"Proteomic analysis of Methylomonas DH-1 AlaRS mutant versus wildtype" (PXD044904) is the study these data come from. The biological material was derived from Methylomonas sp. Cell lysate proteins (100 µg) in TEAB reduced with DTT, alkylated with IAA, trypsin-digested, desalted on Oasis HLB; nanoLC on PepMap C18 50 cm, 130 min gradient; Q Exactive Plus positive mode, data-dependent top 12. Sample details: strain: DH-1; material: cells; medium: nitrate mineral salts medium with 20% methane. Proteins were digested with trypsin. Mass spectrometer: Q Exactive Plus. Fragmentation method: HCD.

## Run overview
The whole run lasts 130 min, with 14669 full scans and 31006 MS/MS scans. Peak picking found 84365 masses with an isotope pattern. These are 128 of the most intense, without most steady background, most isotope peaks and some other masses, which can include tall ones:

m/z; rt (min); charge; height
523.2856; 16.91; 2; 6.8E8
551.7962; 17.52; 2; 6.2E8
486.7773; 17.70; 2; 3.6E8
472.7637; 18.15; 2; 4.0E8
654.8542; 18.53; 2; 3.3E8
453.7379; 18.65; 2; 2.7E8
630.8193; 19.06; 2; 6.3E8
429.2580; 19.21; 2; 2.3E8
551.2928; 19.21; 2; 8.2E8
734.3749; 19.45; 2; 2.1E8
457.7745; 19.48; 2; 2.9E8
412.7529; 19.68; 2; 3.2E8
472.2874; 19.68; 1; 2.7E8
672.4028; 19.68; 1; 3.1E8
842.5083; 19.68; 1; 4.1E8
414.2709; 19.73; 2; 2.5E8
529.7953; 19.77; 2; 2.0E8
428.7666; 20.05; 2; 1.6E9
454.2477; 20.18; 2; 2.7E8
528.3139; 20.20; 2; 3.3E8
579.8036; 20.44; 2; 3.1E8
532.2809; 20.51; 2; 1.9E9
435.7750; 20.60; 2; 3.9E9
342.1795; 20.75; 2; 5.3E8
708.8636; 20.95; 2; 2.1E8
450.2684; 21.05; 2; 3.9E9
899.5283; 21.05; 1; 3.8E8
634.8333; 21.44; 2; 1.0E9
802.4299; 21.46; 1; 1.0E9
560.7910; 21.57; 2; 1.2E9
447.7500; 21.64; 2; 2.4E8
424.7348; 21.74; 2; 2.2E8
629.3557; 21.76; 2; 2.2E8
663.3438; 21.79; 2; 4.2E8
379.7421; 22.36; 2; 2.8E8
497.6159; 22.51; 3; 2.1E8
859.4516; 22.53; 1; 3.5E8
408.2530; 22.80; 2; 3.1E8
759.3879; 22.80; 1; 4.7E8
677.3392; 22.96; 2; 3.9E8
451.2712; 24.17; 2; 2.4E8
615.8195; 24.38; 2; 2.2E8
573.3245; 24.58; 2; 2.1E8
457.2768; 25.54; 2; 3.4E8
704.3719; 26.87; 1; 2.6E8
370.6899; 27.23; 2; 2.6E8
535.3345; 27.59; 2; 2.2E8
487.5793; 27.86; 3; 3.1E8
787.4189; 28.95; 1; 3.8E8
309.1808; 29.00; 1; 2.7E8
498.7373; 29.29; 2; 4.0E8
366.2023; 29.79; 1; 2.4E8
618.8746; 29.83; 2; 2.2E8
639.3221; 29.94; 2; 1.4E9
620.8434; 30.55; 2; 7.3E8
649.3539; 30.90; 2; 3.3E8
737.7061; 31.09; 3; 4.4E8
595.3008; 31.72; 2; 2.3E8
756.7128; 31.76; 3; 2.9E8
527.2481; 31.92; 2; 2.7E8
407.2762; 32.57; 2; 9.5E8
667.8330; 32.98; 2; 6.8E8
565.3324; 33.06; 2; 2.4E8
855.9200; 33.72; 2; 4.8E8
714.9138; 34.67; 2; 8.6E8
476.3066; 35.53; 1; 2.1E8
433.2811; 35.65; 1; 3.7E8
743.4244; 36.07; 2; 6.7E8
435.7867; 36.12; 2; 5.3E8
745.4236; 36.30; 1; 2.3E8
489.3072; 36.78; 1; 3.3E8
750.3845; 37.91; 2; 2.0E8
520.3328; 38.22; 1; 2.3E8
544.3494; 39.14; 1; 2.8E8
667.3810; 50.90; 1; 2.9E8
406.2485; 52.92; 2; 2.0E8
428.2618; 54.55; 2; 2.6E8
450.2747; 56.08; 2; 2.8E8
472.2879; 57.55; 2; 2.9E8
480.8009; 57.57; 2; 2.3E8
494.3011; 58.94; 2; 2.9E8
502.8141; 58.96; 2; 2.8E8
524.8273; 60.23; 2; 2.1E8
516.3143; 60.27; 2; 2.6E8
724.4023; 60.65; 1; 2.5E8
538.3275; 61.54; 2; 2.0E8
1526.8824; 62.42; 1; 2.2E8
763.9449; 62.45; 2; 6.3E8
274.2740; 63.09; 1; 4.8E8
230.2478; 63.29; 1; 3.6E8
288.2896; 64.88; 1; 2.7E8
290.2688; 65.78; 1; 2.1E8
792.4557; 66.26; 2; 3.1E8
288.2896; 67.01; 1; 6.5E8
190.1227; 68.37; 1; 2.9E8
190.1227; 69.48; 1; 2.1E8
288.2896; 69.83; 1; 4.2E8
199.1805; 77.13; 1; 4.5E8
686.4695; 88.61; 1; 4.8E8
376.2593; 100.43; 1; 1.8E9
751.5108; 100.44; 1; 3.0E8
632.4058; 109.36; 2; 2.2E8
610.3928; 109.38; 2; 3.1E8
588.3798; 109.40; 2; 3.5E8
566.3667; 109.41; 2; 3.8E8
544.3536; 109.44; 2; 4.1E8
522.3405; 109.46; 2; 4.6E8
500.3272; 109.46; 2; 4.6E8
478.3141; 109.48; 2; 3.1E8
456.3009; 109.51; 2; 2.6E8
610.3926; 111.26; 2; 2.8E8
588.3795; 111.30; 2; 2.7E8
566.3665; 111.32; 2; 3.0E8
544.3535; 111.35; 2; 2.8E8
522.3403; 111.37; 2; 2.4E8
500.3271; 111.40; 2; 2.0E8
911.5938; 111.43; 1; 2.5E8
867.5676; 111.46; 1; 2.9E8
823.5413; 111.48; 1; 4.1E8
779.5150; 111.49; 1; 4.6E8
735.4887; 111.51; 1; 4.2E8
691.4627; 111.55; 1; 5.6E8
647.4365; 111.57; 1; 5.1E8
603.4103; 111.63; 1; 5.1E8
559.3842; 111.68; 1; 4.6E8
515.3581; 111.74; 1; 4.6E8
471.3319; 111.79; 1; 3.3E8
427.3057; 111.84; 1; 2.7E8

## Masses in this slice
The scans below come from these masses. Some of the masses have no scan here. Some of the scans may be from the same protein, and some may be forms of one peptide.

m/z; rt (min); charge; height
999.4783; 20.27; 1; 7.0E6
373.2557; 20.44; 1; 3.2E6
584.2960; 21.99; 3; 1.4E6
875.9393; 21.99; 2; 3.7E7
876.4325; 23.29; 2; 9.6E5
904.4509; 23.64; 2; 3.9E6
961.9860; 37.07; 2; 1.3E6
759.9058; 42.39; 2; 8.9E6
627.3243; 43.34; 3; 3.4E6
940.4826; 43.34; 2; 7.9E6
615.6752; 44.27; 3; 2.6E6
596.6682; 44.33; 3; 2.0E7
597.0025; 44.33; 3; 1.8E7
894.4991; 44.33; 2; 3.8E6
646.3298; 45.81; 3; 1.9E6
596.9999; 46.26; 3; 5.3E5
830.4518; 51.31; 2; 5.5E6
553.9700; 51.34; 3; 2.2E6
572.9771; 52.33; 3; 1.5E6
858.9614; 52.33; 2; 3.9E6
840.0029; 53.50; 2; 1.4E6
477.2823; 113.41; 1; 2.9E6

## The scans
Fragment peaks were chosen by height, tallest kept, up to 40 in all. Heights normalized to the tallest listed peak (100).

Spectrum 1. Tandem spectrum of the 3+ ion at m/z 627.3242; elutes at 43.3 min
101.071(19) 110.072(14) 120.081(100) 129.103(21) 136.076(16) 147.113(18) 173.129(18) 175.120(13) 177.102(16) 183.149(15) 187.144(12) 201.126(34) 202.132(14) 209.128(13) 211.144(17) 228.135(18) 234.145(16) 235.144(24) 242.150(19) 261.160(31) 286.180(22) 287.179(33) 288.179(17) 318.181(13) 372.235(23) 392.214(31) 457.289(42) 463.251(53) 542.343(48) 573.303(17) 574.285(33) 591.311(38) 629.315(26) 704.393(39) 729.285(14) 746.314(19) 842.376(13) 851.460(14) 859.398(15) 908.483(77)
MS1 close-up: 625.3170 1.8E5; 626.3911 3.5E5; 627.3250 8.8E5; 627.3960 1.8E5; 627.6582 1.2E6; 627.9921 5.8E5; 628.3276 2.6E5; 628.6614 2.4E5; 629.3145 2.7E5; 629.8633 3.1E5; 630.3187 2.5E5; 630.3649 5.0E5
Ion assignments: 147.113 is y1; 234.145 is y2; 392.214 is y4; 463.251 is y5; 591.311 is y6; 704.393 is y7; 851.460 is y8; 908.483 is y9; 201.126 is b2; 746.314 is b7; 859.398 is b8; 129.103 is y1-H2O; 573.303 is y6-H2O; 574.285 is y6-NH3; 729.285 is b7-NH3; 842.376 is b8-NH3; 173.129 is a2; 242.150 is int QL; 261.160 is int FI; 318.181 is int IGF; 101.071 is imm Q; 120.081 is imm F
Interpretation: VTGNMDQLIGFIQAGTSK
Conf.: 99%
Runners-up: none
From: Cytochrome c oxidase subunit 2 (A1356_12555, A0AA91DC55, Methylomonas koyamae)

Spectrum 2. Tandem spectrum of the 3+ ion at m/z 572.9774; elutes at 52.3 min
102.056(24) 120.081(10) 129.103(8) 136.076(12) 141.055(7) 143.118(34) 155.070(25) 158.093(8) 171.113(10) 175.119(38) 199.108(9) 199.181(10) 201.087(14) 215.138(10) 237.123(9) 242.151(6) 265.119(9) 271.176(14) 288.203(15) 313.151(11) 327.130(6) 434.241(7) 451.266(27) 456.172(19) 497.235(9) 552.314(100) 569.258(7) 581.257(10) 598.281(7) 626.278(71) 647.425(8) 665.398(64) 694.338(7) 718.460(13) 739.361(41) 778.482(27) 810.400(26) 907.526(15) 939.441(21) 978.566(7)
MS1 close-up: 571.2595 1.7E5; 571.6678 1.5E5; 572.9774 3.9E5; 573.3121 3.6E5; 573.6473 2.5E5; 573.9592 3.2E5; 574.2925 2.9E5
Ion assignments: 175.119 is y1; 288.203 is y2; 451.266 is y3; 552.314 is y4; 665.398 is y5; 778.482 is y6; 907.526 is y7; 978.566 is y8; 171.113 is b1; 497.235 is b4; 626.278 is b5; 739.361 is b6; 810.400 is b7; 939.441 is b8; 158.093 is y1-NH3; 271.176 is y2-NH3; 434.241 is y3-NH3; 143.118 is a1; 598.281 is a5; 201.087 is int AE; 215.138 is int IT; 237.123 is int TY-CO; 265.119 is int TY; 327.130 is int PDN; 456.172 is int PDNE; 569.258 is int PDNEL; 102.056 is imm E; 136.076 is imm Y
Interpretation: (cam)-LPDNELAELITYIR
Conf.: 90%
Runners-up: none
From: Cytochrome c oxidase subunit 2 (A1356_12555, A0AA91DC55, Methylomonas koyamae)

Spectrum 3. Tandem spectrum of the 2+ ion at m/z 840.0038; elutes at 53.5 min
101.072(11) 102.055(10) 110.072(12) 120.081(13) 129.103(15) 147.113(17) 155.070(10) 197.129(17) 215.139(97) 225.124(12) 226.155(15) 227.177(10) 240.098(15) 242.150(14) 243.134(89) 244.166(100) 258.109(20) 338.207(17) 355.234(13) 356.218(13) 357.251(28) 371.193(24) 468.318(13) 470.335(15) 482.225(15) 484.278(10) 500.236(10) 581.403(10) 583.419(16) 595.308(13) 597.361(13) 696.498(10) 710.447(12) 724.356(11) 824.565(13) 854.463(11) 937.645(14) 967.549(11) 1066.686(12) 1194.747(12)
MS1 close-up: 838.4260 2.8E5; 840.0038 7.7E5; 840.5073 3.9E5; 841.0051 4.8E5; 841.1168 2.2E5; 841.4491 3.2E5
Ion assignments: 147.113 is y1; 244.166 is y2; 357.251 is y3; 470.335 is y4; 583.419 is y5; 696.498 is y6; 824.565 is y7; 937.645 is y8; 1066.686 is y9; 1194.747 is y10; 243.134 is b2; 356.218 is b3; 129.103 is y1-H2O; 226.155 is y2-H2O; 225.124 is b2-H2O; 338.207 is b3-H2O; 595.308 is b5-H2O; 724.356 is b6-H2O; 102.055 is a1; 215.139 is a2; 227.177 is int IL; 240.098 is int EQ-H2O; 242.150 is int LQ; 258.109 is int EQ; 355.234 is int LQI; 371.193 is int LEQ; 468.318 is int LQIL; 484.278 is int ILEQ; 500.236 is int LEQE; 101.072 is imm Q
Interpretation: EILEQELQILLLPK
Conf.: 99%
Runners-up: none
From: Peptide chain release factor 1 (prfA, A0A177PFF3, Methylomonas koyamae)

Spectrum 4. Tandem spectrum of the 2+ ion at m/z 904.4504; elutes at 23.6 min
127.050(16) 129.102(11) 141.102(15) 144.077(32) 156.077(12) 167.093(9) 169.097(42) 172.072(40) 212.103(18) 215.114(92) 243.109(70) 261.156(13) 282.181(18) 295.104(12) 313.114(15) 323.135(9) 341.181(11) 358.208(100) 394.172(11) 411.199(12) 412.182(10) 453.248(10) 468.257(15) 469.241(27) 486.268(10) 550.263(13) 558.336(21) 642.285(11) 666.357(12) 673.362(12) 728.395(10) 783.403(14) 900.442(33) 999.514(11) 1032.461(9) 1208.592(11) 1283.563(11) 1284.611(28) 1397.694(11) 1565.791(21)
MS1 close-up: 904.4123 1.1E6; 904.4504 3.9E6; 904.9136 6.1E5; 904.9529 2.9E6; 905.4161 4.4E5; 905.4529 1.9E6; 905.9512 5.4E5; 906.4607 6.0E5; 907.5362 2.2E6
Ion assignments: 261.156 is y2; 358.208 is y3; 486.268 is y4; 728.395 is y6; 900.442 is y8; 999.514 is y9; 1284.611 is y12; 1397.694 is y13; 1565.791 is y15; 783.403 is y15^2; 172.072 is b1; 243.109 is b2; 411.199 is b4; 129.102 is y1-H2O; 341.181 is y3-NH3; 468.257 is y4-H2O; 469.241 is y4-NH3; 323.135 is b3-NH3; 394.172 is b4-NH3; 144.077 is a1; 215.114 is a2; 141.102 is int AP-CO; 169.097 is int AP; 212.103 is int PN; 282.181 is int PAL; 453.248 is int IQPN
Interpretation: (cam)-NAPALGNNVGDEIQPNK
Conf.: 85%
Runners-up: none
From: Cytochrome c oxidase subunit 2 (A1356_12555, A0AA91DC55, Methylomonas koyamae)

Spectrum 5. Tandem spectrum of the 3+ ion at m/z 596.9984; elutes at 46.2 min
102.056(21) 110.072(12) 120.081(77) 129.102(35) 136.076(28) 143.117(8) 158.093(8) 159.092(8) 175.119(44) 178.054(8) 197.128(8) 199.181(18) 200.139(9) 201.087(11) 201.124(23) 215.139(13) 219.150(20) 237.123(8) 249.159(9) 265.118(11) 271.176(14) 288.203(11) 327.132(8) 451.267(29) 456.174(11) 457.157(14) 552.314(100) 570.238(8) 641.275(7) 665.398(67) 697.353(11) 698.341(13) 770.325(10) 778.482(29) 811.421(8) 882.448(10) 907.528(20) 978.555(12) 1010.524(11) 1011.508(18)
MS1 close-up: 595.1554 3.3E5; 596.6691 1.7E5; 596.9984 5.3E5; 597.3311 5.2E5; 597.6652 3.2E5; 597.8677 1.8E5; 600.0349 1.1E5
Ion assignments: 175.119 is y1; 288.203 is y2; 451.267 is y3; 552.314 is y4; 665.398 is y5; 778.482 is y6; 907.528 is y7; 978.555 is y8; 698.341 is b6; 811.421 is b7; 1011.508 is b9; 158.093 is y1-NH3; 271.176 is y2-NH3; 197.128 is int IT-H2O; 201.087 is int AE; 215.139 is int IT; 237.123 is int TY-CO; 265.118 is int TY; 457.157 is int PDDE; 570.238 is int PDDEL; 641.275 is int PDDELA; 102.056 is imm E; 136.076 is imm Y
Interpretation: KLPDDELAELITYIR
Conf.: 99%
Runners-up: none
From: Cytochrome c oxidase subunit 2 (A1356_12555, A0AA91DC55, Methylomonas koyamae) (or a close relative)

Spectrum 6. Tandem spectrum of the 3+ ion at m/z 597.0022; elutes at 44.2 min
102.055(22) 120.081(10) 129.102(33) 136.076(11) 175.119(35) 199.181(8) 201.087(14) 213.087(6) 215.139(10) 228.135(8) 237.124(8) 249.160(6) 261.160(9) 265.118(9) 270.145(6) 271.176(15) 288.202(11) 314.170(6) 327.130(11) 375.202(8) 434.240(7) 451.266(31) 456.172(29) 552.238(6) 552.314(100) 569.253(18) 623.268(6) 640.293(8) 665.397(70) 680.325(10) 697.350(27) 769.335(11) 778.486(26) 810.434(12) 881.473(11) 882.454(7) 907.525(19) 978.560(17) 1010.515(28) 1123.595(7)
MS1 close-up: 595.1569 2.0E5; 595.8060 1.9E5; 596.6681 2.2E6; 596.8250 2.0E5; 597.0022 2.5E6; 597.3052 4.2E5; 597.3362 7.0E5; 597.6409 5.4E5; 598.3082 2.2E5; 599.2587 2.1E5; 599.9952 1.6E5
Ion assignments: 175.119 is y1; 288.202 is y2; 451.266 is y3; 552.314 is y4; 665.397 is y5; 778.486 is y6; 907.525 is y7; 978.560 is y8; 697.350 is b6; 810.434 is b7; 881.473 is b8; 1010.515 is b9; 1123.595 is b10; 271.176 is y2-NH3; 434.240 is y3-NH3; 680.325 is b6-NH3; 201.087 is int AE; 213.087 is int PD; 215.139 is int IT; 237.124 is int TY-CO; 265.118 is int TY; 314.170 is int ELA; 327.130 is int PDN; 456.172 is int PDNE; 569.253 is int PDNEL; 640.293 is int PDNELA; 102.055 is imm E; 136.076 is imm Y
Interpretation: KLPDNELAELITYIR via the M+1 peak
Conf.: 99%
Runners-up: none
From: Cytochrome c oxidase subunit 2 (A1356_12555, A0AA91DC55, Methylomonas koyamae)

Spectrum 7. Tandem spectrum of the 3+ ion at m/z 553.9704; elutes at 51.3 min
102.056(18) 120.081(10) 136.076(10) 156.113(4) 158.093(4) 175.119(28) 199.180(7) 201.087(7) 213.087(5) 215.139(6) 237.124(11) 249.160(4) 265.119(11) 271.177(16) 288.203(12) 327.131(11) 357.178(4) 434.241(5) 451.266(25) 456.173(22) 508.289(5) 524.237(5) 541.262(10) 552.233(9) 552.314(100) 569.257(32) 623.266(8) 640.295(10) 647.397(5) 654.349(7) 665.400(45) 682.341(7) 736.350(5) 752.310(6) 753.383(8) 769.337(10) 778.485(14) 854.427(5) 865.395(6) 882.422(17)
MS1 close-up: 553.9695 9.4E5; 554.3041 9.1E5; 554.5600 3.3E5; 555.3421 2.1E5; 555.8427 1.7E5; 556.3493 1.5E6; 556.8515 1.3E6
Relative to scan 2, this peptide measures about 57.02 Da lighter. The peaks in common include scan 2's y1, y2, y3, y4, y5 and y6. Moved by the same mass: that scan's b5 to 569.257, b6 to 682.341, b7 to 753.383, b8 to 882.422.
Ion assignments: 175.119 is y1; 288.203 is y2; 451.266 is y3; 552.314 is y4; 665.400 is y5; 778.485 is y6; 569.257 is b5; 682.341 is b6; 753.383 is b7; 882.422 is b8; 158.093 is y1-NH3; 271.177 is y2-NH3; 434.241 is y3-NH3; 552.233 is b5-NH3; 736.350 is b7-NH3; 865.395 is b8-NH3; 541.262 is a5; 654.349 is a6; 854.427 is a8; 201.087 is int AE; 213.087 is int PD; 215.139 is int IT; 237.124 is int TY-CO; 265.119 is int TY; 327.131 is int PDN; 357.178 is int NEL; 456.173 is int PDNE; 640.295 is int PDNELA; 102.056 is imm E; 136.076 is imm Y
Interpretation: LPDNELAELITYIR
Conf.: 99%
Runners-up: none
From: Cytochrome c oxidase subunit 2 (A1356_12555, A0AA91DC55, Methylomonas koyamae)

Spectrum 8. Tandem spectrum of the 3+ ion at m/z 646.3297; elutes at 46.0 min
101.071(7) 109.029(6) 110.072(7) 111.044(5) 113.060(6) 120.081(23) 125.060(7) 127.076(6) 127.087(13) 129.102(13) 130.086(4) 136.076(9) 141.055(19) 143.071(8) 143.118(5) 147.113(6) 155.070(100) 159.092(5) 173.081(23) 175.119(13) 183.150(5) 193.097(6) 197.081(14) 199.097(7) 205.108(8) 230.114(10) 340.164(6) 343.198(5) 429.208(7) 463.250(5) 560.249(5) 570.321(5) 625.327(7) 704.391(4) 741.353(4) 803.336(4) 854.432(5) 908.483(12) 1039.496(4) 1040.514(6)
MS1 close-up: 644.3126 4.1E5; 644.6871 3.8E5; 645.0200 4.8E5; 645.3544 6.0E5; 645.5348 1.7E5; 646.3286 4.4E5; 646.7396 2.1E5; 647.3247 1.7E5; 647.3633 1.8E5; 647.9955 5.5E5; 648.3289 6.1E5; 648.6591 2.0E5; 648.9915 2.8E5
Ion assignments: 147.113 is y1; 463.250 is y5; 704.391 is y7; 908.483 is y9; 429.208 is b4; 560.249 is b5; 803.336 is b7; 130.086 is y1-NH3; 159.092 is y3-H2O^2; 129.102 is a1; 230.114 is int AGT; 101.071 is imm Q; 120.081 is imm F
Interpretation: (cam)-VTGNMDQLIGFIQAGTSK
Conf.: 35%
Runners-up: none
From: Cytochrome c oxidase subunit 2 (A1356_12555, A0AA91DC55, Methylomonas koyamae), if the peptide is right

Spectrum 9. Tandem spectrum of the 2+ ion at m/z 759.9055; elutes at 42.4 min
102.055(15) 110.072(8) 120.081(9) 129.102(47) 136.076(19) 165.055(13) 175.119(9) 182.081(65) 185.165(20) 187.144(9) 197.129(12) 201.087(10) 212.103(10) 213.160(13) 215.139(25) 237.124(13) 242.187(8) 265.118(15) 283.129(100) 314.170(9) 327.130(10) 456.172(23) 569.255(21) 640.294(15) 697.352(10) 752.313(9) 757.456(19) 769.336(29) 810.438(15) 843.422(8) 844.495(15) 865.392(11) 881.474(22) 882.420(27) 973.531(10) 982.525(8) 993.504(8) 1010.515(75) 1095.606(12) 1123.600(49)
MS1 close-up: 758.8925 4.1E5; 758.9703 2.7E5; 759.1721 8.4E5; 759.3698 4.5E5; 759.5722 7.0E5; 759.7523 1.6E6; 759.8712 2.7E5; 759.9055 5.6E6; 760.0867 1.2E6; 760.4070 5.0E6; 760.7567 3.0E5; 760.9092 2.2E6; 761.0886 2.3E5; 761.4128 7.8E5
Ion assignments: 182.081 is y1; 283.129 is y2; 242.187 is b2; 697.352 is b6; 810.438 is b7; 881.474 is b8; 1010.515 is b9; 1123.600 is b10; 265.118 is y2-H2O; 982.525 is a9; 1095.606 is a10; 187.144 is int IT-CO; 197.129 is int IT-H2O; 201.087 is int AE; 215.139 is int IT; 314.170 is int ELA; 327.130 is int PDN; 456.172 is int PDNE; 569.255 is int PDNEL; 640.294 is int PDNELA; 102.055 is imm E; 136.076 is imm Y
Interpretation: KLPDNELAELITY
Conf.: 99%
Runners-up: none
From: Cytochrome c oxidase subunit 2 (A1356_12555, A0AA91DC55, Methylomonas koyamae)

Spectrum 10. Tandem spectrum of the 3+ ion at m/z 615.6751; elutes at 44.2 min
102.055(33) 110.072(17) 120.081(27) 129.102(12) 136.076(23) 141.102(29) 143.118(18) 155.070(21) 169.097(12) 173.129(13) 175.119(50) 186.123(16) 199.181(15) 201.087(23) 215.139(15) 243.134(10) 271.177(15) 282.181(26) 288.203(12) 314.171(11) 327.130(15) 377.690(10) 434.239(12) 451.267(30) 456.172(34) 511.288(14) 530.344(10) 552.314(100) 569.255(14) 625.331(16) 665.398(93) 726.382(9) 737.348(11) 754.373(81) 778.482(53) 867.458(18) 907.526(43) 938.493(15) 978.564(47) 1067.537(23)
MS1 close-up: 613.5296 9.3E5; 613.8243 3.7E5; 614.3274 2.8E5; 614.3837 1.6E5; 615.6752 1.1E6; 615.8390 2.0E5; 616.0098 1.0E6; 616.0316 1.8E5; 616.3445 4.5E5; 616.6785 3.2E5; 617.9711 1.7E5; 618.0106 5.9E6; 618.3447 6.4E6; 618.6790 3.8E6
Relative to scan 2, this peptide measures about 128.09 Da heavier. Recurring here: that scan's y1, y2, y3, y4, y5, y6, y7 and y8. Shifted by that mass: that scan's b4 to 625.331 (b5 here), b5 to 754.373 (b6 here), b6 to 867.458 (b7 here), b7 to 938.493 (b8 here), b8 to 1067.537 (b9 here).
Ion assignments: 175.119 is y1; 288.203 is y2; 451.267 is y3; 552.314 is y4; 665.398 is y5; 778.482 is y6; 907.526 is y7; 978.564 is y8; 186.123 is b1; 511.288 is b4; 625.331 is b5; 754.373 is b6; 377.690 is b6^2; 867.458 is b7; 938.493 is b8; 1067.537 is b9; 271.177 is y2-NH3; 282.181 is b2-NH3; 141.102 is b2-H2O^2; 737.348 is b6-NH3; 726.382 is a6; 201.087 is int AE; 215.139 is int IT; 243.134 is int EL; 314.171 is int ELA; 327.130 is int PDN; 456.172 is int PDNE; 569.255 is int PDNEL; 102.055 is imm E; 136.076 is imm Y
Interpretation: (cam)-KLPDNELAELITYIR
Conf.: 85%
Runners-up: none
From: Cytochrome c oxidase subunit 2 (A1356_12555, A0AA91DC55, Methylomonas koyamae)

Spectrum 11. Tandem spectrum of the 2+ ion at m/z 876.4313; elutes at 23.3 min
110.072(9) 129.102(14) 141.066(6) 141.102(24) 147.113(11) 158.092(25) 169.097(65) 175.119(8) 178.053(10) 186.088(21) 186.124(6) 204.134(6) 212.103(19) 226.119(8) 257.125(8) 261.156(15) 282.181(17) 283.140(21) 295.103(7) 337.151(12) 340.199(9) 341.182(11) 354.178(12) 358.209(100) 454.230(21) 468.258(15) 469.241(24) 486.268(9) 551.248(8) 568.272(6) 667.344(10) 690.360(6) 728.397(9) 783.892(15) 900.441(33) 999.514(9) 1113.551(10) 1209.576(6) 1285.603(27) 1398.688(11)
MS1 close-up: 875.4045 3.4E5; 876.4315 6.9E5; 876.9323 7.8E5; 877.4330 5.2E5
Relative to scan 4, the neutral mass is about 56.04 Da lighter. Recurring here: scan 4's y2, y3, y4, y6, y8 and y9.
Ion assignments: 147.113 is y1; 261.156 is y2; 358.209 is y3; 486.268 is y4; 728.397 is y6; 900.441 is y8; 999.514 is y9; 1113.551 is y10; 1285.603 is y12; 1398.688 is y13; 783.892 is y15^2; 186.088 is b2; 283.140 is b3; 354.178 is b4; 129.102 is y1-H2O; 340.199 is y3-H2O; 341.182 is y3-NH3; 468.258 is y4-H2O; 469.241 is y4-NH3; 337.151 is b4-NH3; 158.092 is a2; 141.102 is int AP-CO; 169.097 is int AP; 212.103 is int PN; 226.119 is int QP; 282.181 is int PAL; 454.230 is int PALGN(deam); 568.272 is int PALGN(deam)N
Interpretation: NAPALGN(deam)NVGDEIQPNK
Conf.: 90%
Runners-up: NAPALGNN(deam)VGDEIQPNK, probability 5%
The fragments leave the site open.
From: Cytochrome c oxidase subunit 2 (A1356_12555, A0AA91DC55, Methylomonas koyamae)

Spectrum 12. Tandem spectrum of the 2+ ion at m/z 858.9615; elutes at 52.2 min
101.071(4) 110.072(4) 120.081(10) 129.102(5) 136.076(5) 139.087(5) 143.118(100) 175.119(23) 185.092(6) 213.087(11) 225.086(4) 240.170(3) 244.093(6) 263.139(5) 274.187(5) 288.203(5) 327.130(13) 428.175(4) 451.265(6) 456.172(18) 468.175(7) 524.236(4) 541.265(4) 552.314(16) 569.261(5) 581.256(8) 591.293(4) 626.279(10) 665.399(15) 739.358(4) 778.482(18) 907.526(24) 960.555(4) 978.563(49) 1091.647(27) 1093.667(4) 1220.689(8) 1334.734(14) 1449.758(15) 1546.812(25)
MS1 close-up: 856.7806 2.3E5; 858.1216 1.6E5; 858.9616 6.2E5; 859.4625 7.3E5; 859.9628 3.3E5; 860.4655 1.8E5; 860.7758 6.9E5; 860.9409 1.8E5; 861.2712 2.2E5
Same neutral mass as scan 2, in a different charge state and at about the same time. Recurring here: scan 2's y1, y2, y3, y4, y5, y6, y7 and y8.
Ion assignments: 175.119 is y1; 288.203 is y2; 451.265 is y3; 552.314 is y4; 665.399 is y5; 778.482 is y6; 907.526 is y7; 978.563 is y8; 1091.647 is y9; 1220.689 is y10; 1334.734 is y11; 1449.758 is y12; 1546.812 is y13; 626.279 is b5; 739.358 is b6; 960.555 is y8-H2O; 143.118 is a1; 240.170 is a2; 185.092 is int PD-CO; 213.087 is int PD; 244.093 is int NE; 327.130 is int PDN; 456.172 is int PDNE; 569.261 is int PDNEL; 136.076 is imm Y
Interpretation: (cam)-LPDNELAELITYIR
Conf.: 85%
Runners-up: none
From: Cytochrome c oxidase subunit 2 (A1356_12555, A0AA91DC55, Methylomonas koyamae)

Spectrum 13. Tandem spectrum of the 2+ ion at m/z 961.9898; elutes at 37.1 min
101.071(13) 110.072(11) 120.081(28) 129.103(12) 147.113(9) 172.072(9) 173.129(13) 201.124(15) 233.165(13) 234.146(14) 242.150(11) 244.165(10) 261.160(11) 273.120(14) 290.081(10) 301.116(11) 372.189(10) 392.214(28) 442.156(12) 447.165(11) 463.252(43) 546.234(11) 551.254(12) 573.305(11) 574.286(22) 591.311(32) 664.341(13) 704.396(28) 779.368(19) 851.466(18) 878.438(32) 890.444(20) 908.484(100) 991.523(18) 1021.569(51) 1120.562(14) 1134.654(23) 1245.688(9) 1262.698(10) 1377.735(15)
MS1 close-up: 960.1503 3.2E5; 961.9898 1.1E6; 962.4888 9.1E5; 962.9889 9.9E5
Ion assignments: nothing assigned
Interpretation: unassigned

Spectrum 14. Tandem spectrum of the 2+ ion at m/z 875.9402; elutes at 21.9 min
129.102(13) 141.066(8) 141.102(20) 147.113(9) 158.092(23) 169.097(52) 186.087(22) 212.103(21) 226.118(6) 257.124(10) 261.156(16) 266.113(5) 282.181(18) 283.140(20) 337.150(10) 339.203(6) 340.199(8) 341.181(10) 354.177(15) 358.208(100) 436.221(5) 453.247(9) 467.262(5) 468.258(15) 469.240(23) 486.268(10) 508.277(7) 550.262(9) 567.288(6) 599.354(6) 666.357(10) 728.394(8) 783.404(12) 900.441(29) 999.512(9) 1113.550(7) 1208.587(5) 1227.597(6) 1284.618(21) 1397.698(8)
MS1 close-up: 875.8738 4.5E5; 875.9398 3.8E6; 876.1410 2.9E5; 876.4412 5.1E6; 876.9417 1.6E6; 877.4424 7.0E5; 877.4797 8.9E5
Relative to scan 4, this peptide measures about 57.02 Da lighter. Recurring here: scan 4's y3, y4, y6, y8, y9, y12, y13 and y15^2. Moved by the same mass: that scan's b2 to 186.087, b4 to 354.177.
Ion assignments: 147.113 is y1; 261.156 is y2; 358.208 is y3; 486.268 is y4; 599.354 is y5; 728.394 is y6; 900.441 is y8; 999.512 is y9; 1113.550 is y10; 1227.597 is y11; 1284.618 is y12; 1397.698 is y13; 783.404 is y15^2; 186.087 is b2; 283.140 is b3; 354.177 is b4; 467.262 is b5; 129.102 is y1-H2O; 340.199 is y3-H2O; 341.181 is y3-NH3; 468.258 is y4-H2O; 469.240 is y4-NH3; 266.113 is b3-NH3; 337.150 is b4-NH3; 158.092 is a2; 141.102 is int AP-CO; 169.097 is int AP; 212.103 is int PN; 226.118 is int QP; 282.181 is int PAL; 339.203 is int IQP; 453.247 is int IQPN; 567.288 is int PALGNN
Interpretation: NAPALGNNVGDEIQPNK
Conf.: 99%
Runners-up: none
From: Cytochrome c oxidase subunit 2 (A1356_12555, A0AA91DC55, Methylomonas koyamae)

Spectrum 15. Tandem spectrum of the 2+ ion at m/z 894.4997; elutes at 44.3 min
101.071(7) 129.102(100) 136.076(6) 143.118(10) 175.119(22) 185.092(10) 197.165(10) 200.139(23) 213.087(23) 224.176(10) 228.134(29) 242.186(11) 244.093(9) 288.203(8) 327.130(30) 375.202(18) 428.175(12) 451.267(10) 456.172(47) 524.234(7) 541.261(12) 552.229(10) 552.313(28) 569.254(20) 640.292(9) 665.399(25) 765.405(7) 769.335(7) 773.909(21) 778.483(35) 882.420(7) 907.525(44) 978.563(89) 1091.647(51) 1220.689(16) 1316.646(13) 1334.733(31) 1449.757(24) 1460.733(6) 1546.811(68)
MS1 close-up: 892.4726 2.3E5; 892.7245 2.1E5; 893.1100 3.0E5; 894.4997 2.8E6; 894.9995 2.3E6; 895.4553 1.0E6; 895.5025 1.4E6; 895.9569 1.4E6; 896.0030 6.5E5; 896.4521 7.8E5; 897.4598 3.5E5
Compared with scan 10, the neutral mass is about 57.02 Da lighter. Recurring here: that scan's y1, y2, y3, y4, y5, y6, y7 and y8.
Ion assignments: 175.119 is y1; 288.203 is y2; 451.267 is y3; 552.313 is y4; 665.399 is y5; 778.483 is y6; 907.525 is y7; 978.563 is y8; 1091.647 is y9; 1220.689 is y10; 1334.733 is y11; 1449.757 is y12; 1546.811 is y13; 773.909 is y13^2; 242.186 is b2; 224.176 is b2-H2O; 185.092 is int PD-CO; 213.087 is int PD; 244.093 is int NE; 327.130 is int PDN; 456.172 is int PDNE; 569.254 is int PDNEL; 640.292 is int PDNELA; 136.076 is imm Y
Interpretation: KLPDNELAELITYIR
Conf.: 99%
Runners-up: none
From: Cytochrome c oxidase subunit 2 (A1356_12555, A0AA91DC55, Methylomonas koyamae)

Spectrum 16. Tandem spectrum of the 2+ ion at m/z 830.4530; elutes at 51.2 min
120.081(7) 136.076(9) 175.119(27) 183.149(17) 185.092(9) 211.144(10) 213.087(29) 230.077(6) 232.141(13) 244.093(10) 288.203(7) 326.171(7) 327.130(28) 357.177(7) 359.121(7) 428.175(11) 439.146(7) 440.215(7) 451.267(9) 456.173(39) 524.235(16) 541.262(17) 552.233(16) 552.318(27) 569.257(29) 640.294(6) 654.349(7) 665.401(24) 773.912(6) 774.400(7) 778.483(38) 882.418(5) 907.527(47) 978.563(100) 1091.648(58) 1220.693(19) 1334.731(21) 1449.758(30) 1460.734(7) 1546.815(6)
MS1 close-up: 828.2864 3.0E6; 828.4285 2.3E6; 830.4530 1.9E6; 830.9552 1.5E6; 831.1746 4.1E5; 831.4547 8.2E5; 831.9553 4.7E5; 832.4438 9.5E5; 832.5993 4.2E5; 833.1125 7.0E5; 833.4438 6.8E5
The same neutral mass as scan 7, at another charge and at about the same time. Shared peaks include that scan's b5, b8, y1, y2, y3, y4, y5 and y6.
Ion assignments: 175.119 is y1; 288.203 is y2; 451.267 is y3; 552.318 is y4; 665.401 is y5; 778.483 is y6; 907.527 is y7; 978.563 is y8; 1091.648 is y9; 1220.693 is y10; 1334.731 is y11; 1449.758 is y12; 1546.815 is y13; 773.912 is y13^2; 211.144 is b2; 326.171 is b3; 440.215 is b4; 569.257 is b5; 882.418 is b8; 552.233 is b5-NH3; 183.149 is a2; 541.262 is a5; 185.092 is int PD-CO; 213.087 is int PD; 230.077 is int DN; 244.093 is int NE; 327.130 is int PDN; 357.177 is int NEL; 359.121 is int DNE; 456.173 is int PDNE; 640.294 is int PDNELA; 136.076 is imm Y
Interpretation: LPDNELAELITYIR
Conf.: 99%
Runners-up: none
From: Cytochrome c oxidase subunit 2 (A1356_12555, A0AA91DC55, Methylomonas koyamae)

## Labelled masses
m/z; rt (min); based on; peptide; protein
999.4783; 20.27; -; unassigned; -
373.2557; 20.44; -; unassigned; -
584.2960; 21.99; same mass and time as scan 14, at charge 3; NAPALGNNVGDEIQPNK; Cytochrome c oxidase subunit 2 (A0AA91DC55)
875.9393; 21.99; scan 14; NAPALGNNVGDEIQPNK; Cytochrome c oxidase subunit 2 (A0AA91DC55)
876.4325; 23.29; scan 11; NAPALGN(deam)NVGDEIQPNK (site uncertain); Cytochrome c oxidase subunit 2 (A0AA91DC55)
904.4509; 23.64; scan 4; (cam)-NAPALGNNVGDEIQPNK; Cytochrome c oxidase subunit 2 (A0AA91DC55)
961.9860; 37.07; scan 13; unassigned; -
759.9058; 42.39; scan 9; KLPDNELAELITY; Cytochrome c oxidase subunit 2 (A0AA91DC55)
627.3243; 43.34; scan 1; VTGNMDQLIGFIQAGTSK; Cytochrome c oxidase subunit 2 (A0AA91DC55)
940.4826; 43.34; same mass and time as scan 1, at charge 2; VTGNMDQLIGFIQAGTSK; Cytochrome c oxidase subunit 2 (A0AA91DC55)
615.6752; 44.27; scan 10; (cam)-KLPDNELAELITYIR; Cytochrome c oxidase subunit 2 (A0AA91DC55)
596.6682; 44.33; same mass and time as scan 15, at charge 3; KLPDNELAELITYIR; Cytochrome c oxidase subunit 2 (A0AA91DC55)
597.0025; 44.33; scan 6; KLPDNELAELITYIR via the M+1 peak; Cytochrome c oxidase subunit 2 (A0AA91DC55)
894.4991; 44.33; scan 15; KLPDNELAELITYIR; Cytochrome c oxidase subunit 2 (A0AA91DC55)
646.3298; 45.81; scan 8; (cam)-VTGNMDQLIGFIQAGTSK (only a guess); Cytochrome c oxidase subunit 2 (A0AA91DC55), if the peptide is right
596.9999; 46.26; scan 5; KLPDDELAELITYIR; Cytochrome c oxidase subunit 2 (A0AA91DC55) (or a close relative)
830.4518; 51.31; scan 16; LPDNELAELITYIR; Cytochrome c oxidase subunit 2 (A0AA91DC55)
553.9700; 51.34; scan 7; LPDNELAELITYIR; Cytochrome c oxidase subunit 2 (A0AA91DC55)
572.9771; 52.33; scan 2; (cam)-LPDNELAELITYIR; Cytochrome c oxidase subunit 2 (A0AA91DC55)
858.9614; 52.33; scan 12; (cam)-LPDNELAELITYIR; Cytochrome c oxidase subunit 2 (A0AA91DC55)
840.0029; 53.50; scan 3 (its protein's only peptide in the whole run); EILEQELQILLLPK; prfA (rests on one peptide)
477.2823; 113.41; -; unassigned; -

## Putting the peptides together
- Scans 1, 2, 4, 5, 6, 7, 9, 10, 11, 12, 14, 15 and 16: 6 peptides of Cytochrome c oxidase subunit 2 (A1356_12555, A0AA91DC55, Methylomonas koyamae). These scans cover residues 313-330 and 336-367 of its 376 residues. 1 of the peptides could also come from a close relative. Scan 8 may belong here too.